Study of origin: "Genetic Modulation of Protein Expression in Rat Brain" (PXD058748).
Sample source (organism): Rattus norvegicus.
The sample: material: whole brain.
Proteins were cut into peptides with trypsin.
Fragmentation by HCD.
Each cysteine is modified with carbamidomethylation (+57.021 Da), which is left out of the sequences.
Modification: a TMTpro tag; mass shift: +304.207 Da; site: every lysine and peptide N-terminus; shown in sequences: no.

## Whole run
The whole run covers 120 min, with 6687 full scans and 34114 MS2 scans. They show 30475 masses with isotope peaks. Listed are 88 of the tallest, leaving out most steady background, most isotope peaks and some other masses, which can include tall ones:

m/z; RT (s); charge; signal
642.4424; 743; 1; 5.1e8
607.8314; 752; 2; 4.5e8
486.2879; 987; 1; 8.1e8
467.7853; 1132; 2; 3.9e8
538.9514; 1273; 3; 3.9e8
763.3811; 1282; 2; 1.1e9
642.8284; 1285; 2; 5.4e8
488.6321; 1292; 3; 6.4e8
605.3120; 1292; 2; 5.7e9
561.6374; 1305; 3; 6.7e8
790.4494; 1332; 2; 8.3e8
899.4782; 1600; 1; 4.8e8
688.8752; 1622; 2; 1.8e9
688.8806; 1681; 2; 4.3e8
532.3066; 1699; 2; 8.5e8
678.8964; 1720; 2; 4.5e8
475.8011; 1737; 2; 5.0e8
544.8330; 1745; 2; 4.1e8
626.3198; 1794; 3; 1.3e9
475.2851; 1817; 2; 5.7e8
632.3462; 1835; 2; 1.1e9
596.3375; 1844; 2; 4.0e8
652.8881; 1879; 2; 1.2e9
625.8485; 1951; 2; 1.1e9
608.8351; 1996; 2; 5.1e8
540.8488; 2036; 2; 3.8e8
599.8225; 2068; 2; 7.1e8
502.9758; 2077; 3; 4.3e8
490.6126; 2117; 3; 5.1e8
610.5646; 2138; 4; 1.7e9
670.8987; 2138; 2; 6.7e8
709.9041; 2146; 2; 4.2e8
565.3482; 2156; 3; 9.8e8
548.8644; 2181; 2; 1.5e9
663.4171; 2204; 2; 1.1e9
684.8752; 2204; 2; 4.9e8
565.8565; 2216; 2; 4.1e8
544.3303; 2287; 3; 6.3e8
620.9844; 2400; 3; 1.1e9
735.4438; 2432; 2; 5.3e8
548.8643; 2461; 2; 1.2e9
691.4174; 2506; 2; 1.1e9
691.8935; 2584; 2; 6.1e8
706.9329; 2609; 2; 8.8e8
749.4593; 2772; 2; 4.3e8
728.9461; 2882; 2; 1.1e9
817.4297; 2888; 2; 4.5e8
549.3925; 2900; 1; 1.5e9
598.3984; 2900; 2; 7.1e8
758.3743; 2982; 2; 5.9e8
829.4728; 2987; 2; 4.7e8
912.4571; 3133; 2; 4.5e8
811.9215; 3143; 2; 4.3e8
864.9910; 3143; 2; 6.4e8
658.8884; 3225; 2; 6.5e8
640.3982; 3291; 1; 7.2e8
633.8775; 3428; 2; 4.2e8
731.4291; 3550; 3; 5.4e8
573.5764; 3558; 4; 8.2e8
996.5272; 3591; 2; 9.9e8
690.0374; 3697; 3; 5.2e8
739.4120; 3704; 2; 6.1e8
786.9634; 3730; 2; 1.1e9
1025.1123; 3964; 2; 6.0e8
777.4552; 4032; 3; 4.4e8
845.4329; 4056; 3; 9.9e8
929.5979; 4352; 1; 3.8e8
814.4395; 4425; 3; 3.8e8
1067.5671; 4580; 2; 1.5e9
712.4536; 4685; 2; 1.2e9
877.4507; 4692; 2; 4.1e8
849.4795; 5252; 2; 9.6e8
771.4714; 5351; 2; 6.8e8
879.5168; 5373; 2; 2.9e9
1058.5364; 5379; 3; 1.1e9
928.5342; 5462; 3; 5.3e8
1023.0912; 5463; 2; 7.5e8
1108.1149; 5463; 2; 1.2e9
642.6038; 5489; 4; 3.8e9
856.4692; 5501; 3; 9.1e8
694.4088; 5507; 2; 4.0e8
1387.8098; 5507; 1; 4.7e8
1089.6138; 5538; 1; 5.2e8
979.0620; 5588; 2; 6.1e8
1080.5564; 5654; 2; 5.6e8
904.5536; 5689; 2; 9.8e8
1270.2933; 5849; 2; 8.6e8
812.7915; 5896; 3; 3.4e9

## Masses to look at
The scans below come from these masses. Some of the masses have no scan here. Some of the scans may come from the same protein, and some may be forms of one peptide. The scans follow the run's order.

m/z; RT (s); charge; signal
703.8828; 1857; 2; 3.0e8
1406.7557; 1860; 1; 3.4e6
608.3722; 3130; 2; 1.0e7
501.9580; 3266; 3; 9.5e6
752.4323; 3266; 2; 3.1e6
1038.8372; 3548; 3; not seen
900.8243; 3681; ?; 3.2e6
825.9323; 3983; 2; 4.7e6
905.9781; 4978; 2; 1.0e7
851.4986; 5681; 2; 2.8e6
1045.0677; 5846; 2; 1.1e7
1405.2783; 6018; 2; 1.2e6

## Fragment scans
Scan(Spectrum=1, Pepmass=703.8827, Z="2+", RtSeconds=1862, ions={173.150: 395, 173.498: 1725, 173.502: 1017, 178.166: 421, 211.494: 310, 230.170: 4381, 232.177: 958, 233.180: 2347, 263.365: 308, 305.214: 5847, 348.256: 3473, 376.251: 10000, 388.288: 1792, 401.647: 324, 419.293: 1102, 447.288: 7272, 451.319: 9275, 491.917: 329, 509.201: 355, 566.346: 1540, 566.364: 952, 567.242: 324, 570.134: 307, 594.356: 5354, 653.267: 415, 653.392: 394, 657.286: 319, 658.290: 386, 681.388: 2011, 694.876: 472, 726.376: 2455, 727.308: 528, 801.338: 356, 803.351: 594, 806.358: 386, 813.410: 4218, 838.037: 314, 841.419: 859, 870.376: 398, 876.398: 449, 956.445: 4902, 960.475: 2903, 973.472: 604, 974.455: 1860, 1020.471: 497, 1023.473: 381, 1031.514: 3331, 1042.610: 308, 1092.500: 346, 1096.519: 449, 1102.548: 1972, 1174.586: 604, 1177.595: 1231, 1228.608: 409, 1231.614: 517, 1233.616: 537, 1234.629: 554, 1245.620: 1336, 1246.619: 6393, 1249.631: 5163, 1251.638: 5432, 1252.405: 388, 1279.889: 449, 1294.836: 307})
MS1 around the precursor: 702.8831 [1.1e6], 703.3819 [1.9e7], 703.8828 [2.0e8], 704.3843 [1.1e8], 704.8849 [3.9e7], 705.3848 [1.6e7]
Peak identities: 451.319 [y_1 +K] | 566.346 [y_2 +D] | 726.376 [y_3 +C] | 813.410 [y_4 +S] | 960.475 [y_5 +F] | 1031.514 [y_6 +A] | 376.251 [b_1 +A] | 447.288 [b_2 +A] | 594.356 [b_3 +F] | 681.388 [b_4 +S] | 841.419 [b_5 +C] | 956.445 [b_6 +D] | 348.256 [a_1] | 419.293 [a_2] | 566.364 [a_3] | 653.392 [a_4] | 694.876 [prec-18^2] | 305.214 [intact tag]
Putative peptide: AAFSCDK
Conf.: almost certain, 99%
Lower-ranked matches: n/a

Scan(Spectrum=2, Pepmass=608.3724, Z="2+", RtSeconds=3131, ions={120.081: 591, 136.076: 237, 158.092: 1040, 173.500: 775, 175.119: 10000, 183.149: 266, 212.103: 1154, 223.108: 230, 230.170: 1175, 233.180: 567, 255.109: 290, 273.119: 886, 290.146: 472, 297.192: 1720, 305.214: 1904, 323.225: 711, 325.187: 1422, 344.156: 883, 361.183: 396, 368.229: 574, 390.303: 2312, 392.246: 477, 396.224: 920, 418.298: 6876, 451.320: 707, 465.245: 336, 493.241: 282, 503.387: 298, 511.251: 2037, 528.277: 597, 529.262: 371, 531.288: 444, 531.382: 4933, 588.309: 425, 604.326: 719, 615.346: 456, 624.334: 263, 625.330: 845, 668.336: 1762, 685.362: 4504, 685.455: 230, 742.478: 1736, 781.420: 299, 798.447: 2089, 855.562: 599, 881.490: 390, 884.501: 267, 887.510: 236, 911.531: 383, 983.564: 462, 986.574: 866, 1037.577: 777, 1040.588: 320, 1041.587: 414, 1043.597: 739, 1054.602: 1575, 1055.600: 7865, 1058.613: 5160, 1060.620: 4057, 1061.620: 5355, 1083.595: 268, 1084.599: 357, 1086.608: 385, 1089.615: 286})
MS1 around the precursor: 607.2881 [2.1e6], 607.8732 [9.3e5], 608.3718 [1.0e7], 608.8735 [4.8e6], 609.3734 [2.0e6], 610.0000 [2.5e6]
Peak identities: 175.119 [y_1 +R] | 290.146 [y_2 +D] | 361.183 [y_3 +A] | 531.288 [y_5 +GI] | 588.309 [y_6 +G] | 685.362 [y_7 +P] | 798.447 [y_8 +I] | 418.298 [b_1 +I] | 531.382 [b_2 +I] | 685.455 [b_4 +PG] | 742.478 [b_5 +G] | 855.562 [b_6 +I] | 158.092 [y_1-17] | 273.119 [y_2-17] | 344.156 [y_3-17] | 668.336 [y_7-17] | 781.420 [y_8-17] | 390.303 [a_1] | 503.387 [a_2] | 212.103 [internal-PGG] | 325.187 [internal-IPGG] | 396.224 [internal-PGGIA] | 511.251 [internal-PGGIAD] | 305.214 [intact tag]
Putative peptide: IIPGGIADR
Conf.: almost certain, 99%
Lower-ranked matches: n/a

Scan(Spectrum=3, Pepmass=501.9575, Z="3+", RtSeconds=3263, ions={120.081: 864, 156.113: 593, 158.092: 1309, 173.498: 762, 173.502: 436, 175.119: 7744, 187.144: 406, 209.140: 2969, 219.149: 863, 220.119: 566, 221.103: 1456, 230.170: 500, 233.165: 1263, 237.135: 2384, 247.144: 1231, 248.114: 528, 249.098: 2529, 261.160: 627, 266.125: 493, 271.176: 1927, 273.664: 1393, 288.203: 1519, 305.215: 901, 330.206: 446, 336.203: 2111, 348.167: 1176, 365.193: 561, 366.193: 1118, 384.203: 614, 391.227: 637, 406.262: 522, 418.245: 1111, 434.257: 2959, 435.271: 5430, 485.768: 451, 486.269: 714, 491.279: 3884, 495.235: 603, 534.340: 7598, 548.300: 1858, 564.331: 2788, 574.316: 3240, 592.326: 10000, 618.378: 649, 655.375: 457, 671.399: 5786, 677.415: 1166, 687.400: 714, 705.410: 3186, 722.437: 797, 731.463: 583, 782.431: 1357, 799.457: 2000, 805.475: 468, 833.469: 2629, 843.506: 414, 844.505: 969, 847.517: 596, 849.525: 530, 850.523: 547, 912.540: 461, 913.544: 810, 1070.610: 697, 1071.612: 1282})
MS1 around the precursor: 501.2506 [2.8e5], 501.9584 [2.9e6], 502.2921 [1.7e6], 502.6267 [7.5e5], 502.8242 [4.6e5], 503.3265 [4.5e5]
Peak identities: 175.119 [y_1 +R] | 288.203 [y_2 +L] | 435.271 [y_3 +F] | 534.340 [y_4 +V] | 671.399 [y_5 +H] | 336.203 [y_5^2] | 799.457 [y_6 +Q] | 912.540 [y_7 +L] | 1070.610 [y_9 +GT] | 434.257 [b_1 +E] | 491.279 [b_2 +G] | 592.326 [b_3 +T] | 705.410 [b_4 +L] | 833.469 [b_5 +Q] | 485.768 [b_6^2 +H] | 158.092 [y_1-17] | 271.176 [y_2-17] | 418.245 [y_3-17] | 782.431 [y_6-17] | 574.316 [b_3-18] | 687.400 [b_4-18] | 406.262 [a_1] | 564.331 [a_3] | 677.415 [a_4] | 805.475 [a_5] | 209.140 [internal-HV-28] | 219.149 [internal-VF-28] | 233.165 [internal-FL-28] | 237.135 [internal-HV] | 247.144 [internal-VF] | 261.160 [internal-FL] | 266.125 [internal-QH] | 365.193 [internal-QHV] | 384.203 [internal-HVF] | 120.081 [immonium F] | 305.215 [intact tag]
Putative peptide: EGTLQHVFLR
Conf.: almost certain, 99%
Lower-ranked matches: n/a

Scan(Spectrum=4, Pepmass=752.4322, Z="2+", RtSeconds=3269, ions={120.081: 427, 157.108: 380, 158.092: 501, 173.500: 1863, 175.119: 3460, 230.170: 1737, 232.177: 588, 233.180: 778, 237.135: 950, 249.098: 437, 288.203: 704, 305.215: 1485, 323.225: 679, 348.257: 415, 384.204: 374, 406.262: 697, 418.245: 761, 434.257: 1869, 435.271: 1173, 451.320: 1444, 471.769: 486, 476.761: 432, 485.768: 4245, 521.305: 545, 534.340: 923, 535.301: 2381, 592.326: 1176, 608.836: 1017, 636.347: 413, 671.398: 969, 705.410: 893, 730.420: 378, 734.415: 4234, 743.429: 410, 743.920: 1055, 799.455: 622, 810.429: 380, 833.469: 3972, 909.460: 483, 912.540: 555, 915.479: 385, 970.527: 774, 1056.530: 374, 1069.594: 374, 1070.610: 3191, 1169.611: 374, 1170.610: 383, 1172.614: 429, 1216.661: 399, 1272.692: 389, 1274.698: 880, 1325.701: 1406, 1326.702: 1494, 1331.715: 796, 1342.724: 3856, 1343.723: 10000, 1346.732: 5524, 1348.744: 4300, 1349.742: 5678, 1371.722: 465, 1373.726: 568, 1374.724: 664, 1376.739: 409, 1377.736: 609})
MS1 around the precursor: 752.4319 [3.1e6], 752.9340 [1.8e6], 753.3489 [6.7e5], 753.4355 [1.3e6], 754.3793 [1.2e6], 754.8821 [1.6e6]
Same neutral mass as scan 3, at another charge and at about the same time. Shared peaks include scan 3's y_1, y_2, y_3, y_4, y_5, y_6, y_7 and y_9.
Peak identities: 175.119 [y_1 +R] | 288.203 [y_2 +L] | 435.271 [y_3 +F] | 534.340 [y_4 +V] | 671.398 [y_5 +H] | 799.455 [y_6 +Q] | 912.540 [y_7 +L] | 1070.610 [y_9 +GT] | 434.257 [b_1 +E] | 592.326 [b_3 +GT] | 705.410 [b_4 +L] | 833.469 [b_5 +Q] | 970.527 [b_6 +H] | 485.768 [b_6^2] | 1069.594 [b_7 +V] | 535.301 [b_7^2] | 1216.661 [b_8 +F] | 608.836 [b_8^2] | 157.108 [y_1-18] | 158.092 [y_1-17] | 418.245 [y_3-17] | 476.761 [b_6-18^2] | 406.262 [a_1] | 743.429 [prec-18^2] | 743.920 [prec-17^2] | 384.204 [internal-HVF] | 120.081 [immonium F] | 305.215 [intact tag]
Putative peptide: EGTLQHVFLR
Conf.: almost certain, 99%
Lower-ranked matches: n/a

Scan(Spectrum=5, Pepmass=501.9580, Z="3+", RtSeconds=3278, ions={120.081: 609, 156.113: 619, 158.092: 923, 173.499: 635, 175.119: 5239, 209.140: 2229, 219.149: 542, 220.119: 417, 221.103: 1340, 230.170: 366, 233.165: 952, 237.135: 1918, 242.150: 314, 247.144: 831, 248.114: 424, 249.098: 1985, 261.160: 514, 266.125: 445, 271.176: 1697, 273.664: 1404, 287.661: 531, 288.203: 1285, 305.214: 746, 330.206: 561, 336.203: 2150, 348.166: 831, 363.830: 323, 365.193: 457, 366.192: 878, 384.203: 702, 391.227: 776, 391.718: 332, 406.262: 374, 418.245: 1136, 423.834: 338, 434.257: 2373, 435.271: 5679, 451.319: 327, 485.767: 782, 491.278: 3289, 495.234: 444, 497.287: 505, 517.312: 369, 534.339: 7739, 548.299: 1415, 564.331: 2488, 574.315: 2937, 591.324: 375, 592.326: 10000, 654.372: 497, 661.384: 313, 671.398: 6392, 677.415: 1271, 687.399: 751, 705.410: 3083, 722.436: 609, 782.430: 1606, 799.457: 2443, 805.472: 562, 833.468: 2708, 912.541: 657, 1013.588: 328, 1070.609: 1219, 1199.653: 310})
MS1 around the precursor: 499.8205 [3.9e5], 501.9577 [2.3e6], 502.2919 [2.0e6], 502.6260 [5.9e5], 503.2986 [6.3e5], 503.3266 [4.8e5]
Same precursor as scan 3 and at about the same time. The peaks in common include scan 3's y_2, y_3, y_4, y_5, y_5^2, y_6, y_7 and y_9.
Peak identities: 175.119 [y_1 +R] | 288.203 [y_2 +L] | 435.271 [y_3 +F] | 534.339 [y_4 +V] | 671.398 [y_5 +H] | 336.203 [y_5^2] | 799.457 [y_6 +Q] | 912.541 [y_7 +L] | 1013.588 [y_8 +T] | 1070.609 [y_9 +G] | 434.257 [b_1 +E] | 491.278 [b_2 +G] | 592.326 [b_3 +T] | 705.410 [b_4 +L] | 833.468 [b_5 +Q] | 485.767 [b_6^2 +H] | 158.092 [y_1-17] | 271.176 [y_2-17] | 418.245 [y_3-17] | 517.312 [y_4-17] | 654.372 [y_5-17] | 782.430 [y_6-17] | 391.718 [y_6-17^2] | 574.315 [b_3-18] | 687.399 [b_4-18] | 406.262 [a_1] | 564.331 [a_3] | 677.415 [a_4] | 805.472 [a_5] | 209.140 [internal-HV-28] | 219.149 [internal-VF-28] | 233.165 [internal-FL-28] | 237.135 [internal-HV] | 242.150 [internal-LQ] | 247.144 [internal-VF] | 261.160 [internal-FL] | 266.125 [internal-QH] | 365.193 [internal-QHV] | 384.203 [internal-HVF] | 497.287 [internal-HVFL] | 120.081 [immonium F] | 305.214 [intact tag]
Putative peptide: EGTLQHVFLR
Conf.: almost certain, 99%
Lower-ranked matches: n/a

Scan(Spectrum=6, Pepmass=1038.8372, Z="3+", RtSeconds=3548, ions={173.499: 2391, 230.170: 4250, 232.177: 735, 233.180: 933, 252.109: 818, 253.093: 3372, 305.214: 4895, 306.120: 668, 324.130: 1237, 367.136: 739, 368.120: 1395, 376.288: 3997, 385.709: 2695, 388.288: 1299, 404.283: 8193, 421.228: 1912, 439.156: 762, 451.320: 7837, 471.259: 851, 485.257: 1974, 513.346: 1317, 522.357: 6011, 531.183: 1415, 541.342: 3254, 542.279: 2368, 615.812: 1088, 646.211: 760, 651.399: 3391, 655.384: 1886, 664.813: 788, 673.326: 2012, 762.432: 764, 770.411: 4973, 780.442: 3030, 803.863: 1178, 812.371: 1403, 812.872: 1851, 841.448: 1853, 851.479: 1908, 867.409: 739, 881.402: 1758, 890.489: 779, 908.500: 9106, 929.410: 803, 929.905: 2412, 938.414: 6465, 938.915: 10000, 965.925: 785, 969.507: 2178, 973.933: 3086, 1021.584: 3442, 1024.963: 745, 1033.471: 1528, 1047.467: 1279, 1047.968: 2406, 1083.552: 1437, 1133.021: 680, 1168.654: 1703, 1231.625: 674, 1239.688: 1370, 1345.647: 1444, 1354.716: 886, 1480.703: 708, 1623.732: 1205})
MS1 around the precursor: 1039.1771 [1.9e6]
Peak identities: 451.320 [y_1 +K] | 522.357 [y_2 +A] | 651.399 [y_3 +E] | 780.442 [y_4 +E] | 851.479 [y_5 +A] | 908.500 [y_6 +G] | 1021.584 [y_7 +L] | 1168.654 [y_8 +F] | 1239.688 [y_9 +A] | 1354.716 [y_10 +D] | 404.283 [b_1 +V] | 541.342 [b_2 +H] | 655.384 [b_3 +N] | 770.411 [b_4 +D] | 385.709 [b_4^2] | 841.448 [b_5 +A] | 421.228 [b_5^2] | 969.507 [b_6 +Q] | 485.257 [b_6^2] | 1083.552 [b_7 +N] | 542.279 [b_7^2] | 615.812 [b_8^2 +F] | 1345.647 [b_9 +D] | 673.326 [b_9^2] | 1623.732 [b_11 +YD] | 812.371 [b_11^2] | 938.414 [b_13^2 +HD] | 973.933 [b_14^2 +A] | 1047.467 [b_15^2 +F] | 762.432 [y_4-18] | 890.489 [y_6-18] | 664.813 [b_9-17^2] | 803.863 [b_11-17^2] | 929.410 [b_13-18^2] | 929.905 [b_13-17^2] | 376.288 [a_1] | 513.346 [a_2] | 252.109 [internal-HN] | 253.093 [internal-DH] | 324.130 [internal-HDA] | 367.136 [internal-HND] | 368.120 [internal-DHD] | 439.156 [internal-DHDA] | 531.183 [internal-DYDH] | 305.214 [intact tag] | 812.872 [b_11^2 M+1] | 938.915 [b_13^2 M+1] | 1047.968 [b_15^2 M+1]
Putative peptide: VHNDAQNFDYDHDAFLGAEEAK
Conf.: almost certain, 99%
Lower-ranked matches: n/a

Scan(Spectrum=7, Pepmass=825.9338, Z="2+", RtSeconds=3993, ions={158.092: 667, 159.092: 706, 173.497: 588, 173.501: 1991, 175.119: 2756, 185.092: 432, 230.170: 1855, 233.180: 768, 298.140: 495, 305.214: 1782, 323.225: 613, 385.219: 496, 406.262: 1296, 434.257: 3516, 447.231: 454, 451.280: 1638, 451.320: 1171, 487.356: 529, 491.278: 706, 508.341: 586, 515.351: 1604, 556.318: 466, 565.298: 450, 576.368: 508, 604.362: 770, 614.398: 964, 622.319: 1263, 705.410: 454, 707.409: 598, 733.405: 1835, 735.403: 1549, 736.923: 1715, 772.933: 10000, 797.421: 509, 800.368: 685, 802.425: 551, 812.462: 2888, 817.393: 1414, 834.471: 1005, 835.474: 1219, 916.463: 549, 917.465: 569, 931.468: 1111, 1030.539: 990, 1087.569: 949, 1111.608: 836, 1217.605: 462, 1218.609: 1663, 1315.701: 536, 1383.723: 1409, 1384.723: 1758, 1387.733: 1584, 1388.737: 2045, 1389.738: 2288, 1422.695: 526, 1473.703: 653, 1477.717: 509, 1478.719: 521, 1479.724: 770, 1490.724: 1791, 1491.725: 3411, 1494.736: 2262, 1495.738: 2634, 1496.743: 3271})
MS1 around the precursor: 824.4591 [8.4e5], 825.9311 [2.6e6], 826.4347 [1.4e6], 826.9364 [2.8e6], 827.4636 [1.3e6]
Peak identities: 175.119 [y_1 +R] | 447.231 [y_5] | 817.393 [y_8 +PSW] | 916.463 [y_9 +V] | 1217.605 [y_12 +MGI] | 434.257 [b_1 +E] | 565.298 [b_2 +M] | 622.319 [b_3 +G] | 735.403 [b_4 +I] | 834.471 [b_5 +V] | 158.092 [y_1-17] | 800.368 [y_8-17] | 406.262 [a_1] | 707.409 [a_4] | 159.092 [immonium W] | 305.214 [intact tag] | 917.465 [y_9 M+1]
Putative peptide: EMGIVPSWGGASR
Conf.: almost certain, 99%
Lower-ranked matches: n/a

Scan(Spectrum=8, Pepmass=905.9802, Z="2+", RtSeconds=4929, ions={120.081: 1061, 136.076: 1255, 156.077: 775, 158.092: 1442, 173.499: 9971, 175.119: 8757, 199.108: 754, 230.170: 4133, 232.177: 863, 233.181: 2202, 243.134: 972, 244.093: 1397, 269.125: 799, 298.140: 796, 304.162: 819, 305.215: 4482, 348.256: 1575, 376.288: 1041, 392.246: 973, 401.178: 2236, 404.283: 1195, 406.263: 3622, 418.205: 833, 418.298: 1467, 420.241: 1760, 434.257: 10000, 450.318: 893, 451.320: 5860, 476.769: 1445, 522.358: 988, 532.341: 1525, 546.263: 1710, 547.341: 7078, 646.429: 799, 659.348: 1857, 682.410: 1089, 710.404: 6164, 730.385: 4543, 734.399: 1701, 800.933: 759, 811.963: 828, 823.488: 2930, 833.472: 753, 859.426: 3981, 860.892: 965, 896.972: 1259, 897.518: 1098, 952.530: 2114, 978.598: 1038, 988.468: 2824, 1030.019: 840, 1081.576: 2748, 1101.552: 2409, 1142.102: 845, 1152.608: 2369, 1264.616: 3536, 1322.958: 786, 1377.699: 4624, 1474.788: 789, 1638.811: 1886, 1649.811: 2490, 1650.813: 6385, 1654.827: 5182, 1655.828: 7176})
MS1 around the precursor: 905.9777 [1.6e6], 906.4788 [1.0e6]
Peak identities: 175.119 [y_1 +R] | 304.162 [y_2 +E] | 418.205 [y_3 +N] | 546.263 [y_4 +Q] | 659.348 [y_5 +L] | 730.385 [y_6 +A] | 859.426 [y_7 +E] | 988.468 [y_8 +E] | 1101.552 [y_9 +L] | 1264.616 [y_10 +Y] | 1377.699 [y_11 +L] | 434.257 [b_1 +E] | 547.341 [b_2 +L] | 710.404 [b_3 +Y] | 823.488 [b_4 +L] | 952.530 [b_5 +E] | 1081.576 [b_6 +E] | 1152.608 [b_7 +A] | 158.092 [y_1-17] | 401.178 [y_3-17] | 406.263 [a_1] | 682.410 [a_3] | 896.972 [prec-18^2] | 243.134 [internal-LE] | 244.093 [internal-NE] | 136.076 [immonium Y] | 305.215 [intact tag]
Putative peptide: ELYLEEALQNER
Conf.: almost certain, 99%
Lower-ranked matches: n/a

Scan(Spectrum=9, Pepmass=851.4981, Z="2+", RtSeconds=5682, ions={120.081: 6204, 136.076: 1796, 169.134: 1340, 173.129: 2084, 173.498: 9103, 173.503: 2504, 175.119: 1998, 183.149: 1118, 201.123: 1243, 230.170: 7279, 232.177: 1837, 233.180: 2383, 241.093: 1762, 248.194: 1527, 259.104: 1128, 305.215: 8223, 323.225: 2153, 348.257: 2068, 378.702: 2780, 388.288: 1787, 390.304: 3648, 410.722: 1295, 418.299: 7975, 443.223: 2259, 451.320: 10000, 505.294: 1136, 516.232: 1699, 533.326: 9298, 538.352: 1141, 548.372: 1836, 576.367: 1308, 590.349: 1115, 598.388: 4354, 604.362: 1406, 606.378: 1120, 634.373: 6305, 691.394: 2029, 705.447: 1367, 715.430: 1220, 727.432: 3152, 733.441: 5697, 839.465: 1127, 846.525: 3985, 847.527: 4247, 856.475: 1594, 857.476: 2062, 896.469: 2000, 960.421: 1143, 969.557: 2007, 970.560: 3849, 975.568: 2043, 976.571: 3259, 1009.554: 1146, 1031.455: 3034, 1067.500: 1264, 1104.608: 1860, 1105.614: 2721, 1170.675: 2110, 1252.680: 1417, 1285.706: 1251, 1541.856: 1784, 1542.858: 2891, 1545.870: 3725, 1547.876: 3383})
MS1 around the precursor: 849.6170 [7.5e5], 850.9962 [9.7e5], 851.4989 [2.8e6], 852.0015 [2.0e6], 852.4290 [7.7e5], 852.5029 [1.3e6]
Peak identities: 451.320 [y_1 +K] | 598.388 [y_2 +F] | 727.432 [y_3 +E] | 856.475 [y_4 +E] | 969.557 [y_5 +L] | 418.299 [b_1 +L] | 533.326 [b_2 +D] | 634.373 [b_3 +T] | 733.441 [b_4 +V] | 846.525 [b_5 +L] | 975.568 [b_6 +E] | 1104.608 [b_7 +E] | 715.430 [b_4-18] | 390.304 [a_1] | 606.378 [a_3] | 705.447 [a_4] | 120.081 [immonium F] | 305.215 [intact tag] | 847.527 [b_5 M+1]
Putative peptide: LDTVLEEFK
Conf.: almost certain, 99%
Lower-ranked matches: n/a

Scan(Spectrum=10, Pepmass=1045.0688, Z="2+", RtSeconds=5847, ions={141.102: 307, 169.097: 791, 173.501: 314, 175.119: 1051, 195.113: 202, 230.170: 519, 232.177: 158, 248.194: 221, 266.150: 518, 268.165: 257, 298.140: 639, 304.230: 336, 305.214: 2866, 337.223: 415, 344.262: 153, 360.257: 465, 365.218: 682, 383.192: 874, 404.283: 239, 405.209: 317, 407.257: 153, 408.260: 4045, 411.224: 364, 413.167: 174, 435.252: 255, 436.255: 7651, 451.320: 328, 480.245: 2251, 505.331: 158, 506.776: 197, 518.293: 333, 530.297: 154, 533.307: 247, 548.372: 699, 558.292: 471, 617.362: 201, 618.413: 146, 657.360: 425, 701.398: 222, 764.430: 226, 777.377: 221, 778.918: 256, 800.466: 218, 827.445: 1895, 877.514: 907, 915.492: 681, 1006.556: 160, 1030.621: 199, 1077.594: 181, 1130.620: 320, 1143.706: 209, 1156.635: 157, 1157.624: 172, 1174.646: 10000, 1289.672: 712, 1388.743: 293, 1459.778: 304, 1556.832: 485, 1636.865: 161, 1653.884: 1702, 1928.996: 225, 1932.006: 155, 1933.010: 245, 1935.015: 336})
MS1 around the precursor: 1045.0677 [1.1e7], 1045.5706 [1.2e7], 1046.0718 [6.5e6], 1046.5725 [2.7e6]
Peak identities: 175.119 [y_1 +R] | 405.209 [y_3 +TE] | 518.293 [y_4 +L] | 617.362 [y_5 +V] | 764.430 [y_6 +F] | 877.514 [y_7 +L] | 1006.556 [y_8 +E] | 1077.594 [y_9 +A] | 1174.646 [y_10 +P] | 1289.672 [y_11 +D] | 1388.743 [y_12 +V] | 1459.778 [y_13 +A] | 1556.832 [y_14 +P] | 778.918 [y_14^2] | 1653.884 [y_15 +P] | 827.445 [y_15^2] | 436.255 [b_1 +M] | 533.307 [b_2 +P] | 701.398 [b_4 +PA] | 800.466 [b_5 +V] | 915.492 [b_6 +D] | 530.297 [y_9-18^2] | 1156.635 [y_10-18] | 1157.624 [y_10-17] | 1636.865 [y_15-17] | 408.260 [a_1] | 141.102 [internal-PA-28] | 169.097 [internal-PA] | 195.113 [internal-PP] | 266.150 [internal-PPA] | 268.165 [internal-PAV] | 298.140 [internal-PAE] | 365.218 [internal-PPAV] | 383.192 [internal-PAVD] | 411.224 [internal-PAEL] | 413.167 [internal-DPAE] | 480.245 [internal-PPAVD] | 558.292 [internal-PAELF] | 657.360 [internal-PAELFV] | 305.214 [intact tag]
Putative peptide: MPPAVDPAELFVLTER
Conf.: almost certain, 99%
Lower-ranked matches: n/a

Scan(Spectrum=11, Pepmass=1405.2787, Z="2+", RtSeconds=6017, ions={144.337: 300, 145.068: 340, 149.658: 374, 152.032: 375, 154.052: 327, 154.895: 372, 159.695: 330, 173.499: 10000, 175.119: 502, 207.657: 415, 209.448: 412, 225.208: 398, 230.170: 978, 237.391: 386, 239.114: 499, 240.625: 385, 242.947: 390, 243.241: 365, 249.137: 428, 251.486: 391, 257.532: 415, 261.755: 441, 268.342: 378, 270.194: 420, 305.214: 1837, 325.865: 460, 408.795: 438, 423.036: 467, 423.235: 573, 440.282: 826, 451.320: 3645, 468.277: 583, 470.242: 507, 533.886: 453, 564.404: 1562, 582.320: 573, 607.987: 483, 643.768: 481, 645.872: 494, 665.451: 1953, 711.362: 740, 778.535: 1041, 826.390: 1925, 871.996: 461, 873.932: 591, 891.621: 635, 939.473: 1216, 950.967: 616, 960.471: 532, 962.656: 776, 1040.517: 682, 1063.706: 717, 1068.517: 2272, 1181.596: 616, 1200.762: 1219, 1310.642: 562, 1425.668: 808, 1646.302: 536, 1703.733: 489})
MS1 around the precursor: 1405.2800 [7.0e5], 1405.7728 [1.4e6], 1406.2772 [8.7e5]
Peak identities: 451.320 [y_1 +K] | 564.404 [y_2 +L] | 665.451 [y_3 +T] | 778.535 [y_4 +L] | 891.621 [y_5 +I] | 962.656 [y_6 +A] | 1063.706 [y_7 +T] | 1200.762 [y_8 +H] | 468.277 [b_1 +Y] | 582.320 [b_2 +N] | 711.362 [b_3 +E] | 826.390 [b_4 +D] | 939.473 [b_5 +L] | 1068.517 [b_6 +E] | 1181.596 [b_7 +L] | 1310.642 [b_8 +E] | 1425.668 [b_9 +D] | 873.932 [b_12^2 +AIH] | 950.967 [b_14-18^2] | 440.282 [a_1] | 1040.517 [a_6] | 239.114 [internal-HT] | 423.235 [internal-AIHT] | 305.214 [intact tag]
Putative peptide: YNEDLELEDAIHTAILTLK
Conf.: almost certain, 99%
Lower-ranked matches: n/a

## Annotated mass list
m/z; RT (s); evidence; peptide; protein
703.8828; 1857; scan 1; AAFSCDK; Gapdh
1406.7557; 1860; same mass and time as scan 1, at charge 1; AAFSCDK; Gapdh
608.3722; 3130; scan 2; IIPGGIADR; Lin7c
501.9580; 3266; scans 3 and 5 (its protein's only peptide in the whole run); EGTLQHVFLR; Ncln (rests on one peptide)
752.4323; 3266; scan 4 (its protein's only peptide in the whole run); EGTLQHVFLR; Ncln (rests on one peptide)
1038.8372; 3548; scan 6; VHNDAQNFDYDHDAFLGAEEAK; Calu
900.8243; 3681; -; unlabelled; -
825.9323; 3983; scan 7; EMGIVPSWGGASR; Echdc1
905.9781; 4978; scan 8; ELYLEEALQNER; Echdc1
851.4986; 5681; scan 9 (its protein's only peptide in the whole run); LDTVLEEFK; Cnnm1 (rests on one peptide)
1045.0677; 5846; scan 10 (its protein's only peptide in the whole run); MPPAVDPAELFVLTER; Mrps26 (rests on one peptide)
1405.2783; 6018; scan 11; YNEDLELEDAIHTAILTLK; Psma2

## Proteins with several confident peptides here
- Scans 7 and 8: 2 peptides of Ethylmalonyl-CoA decarboxylase (Echdc1, Q6AYG5). These scans cover residues 178-190 and 264-275 of its 299 residues.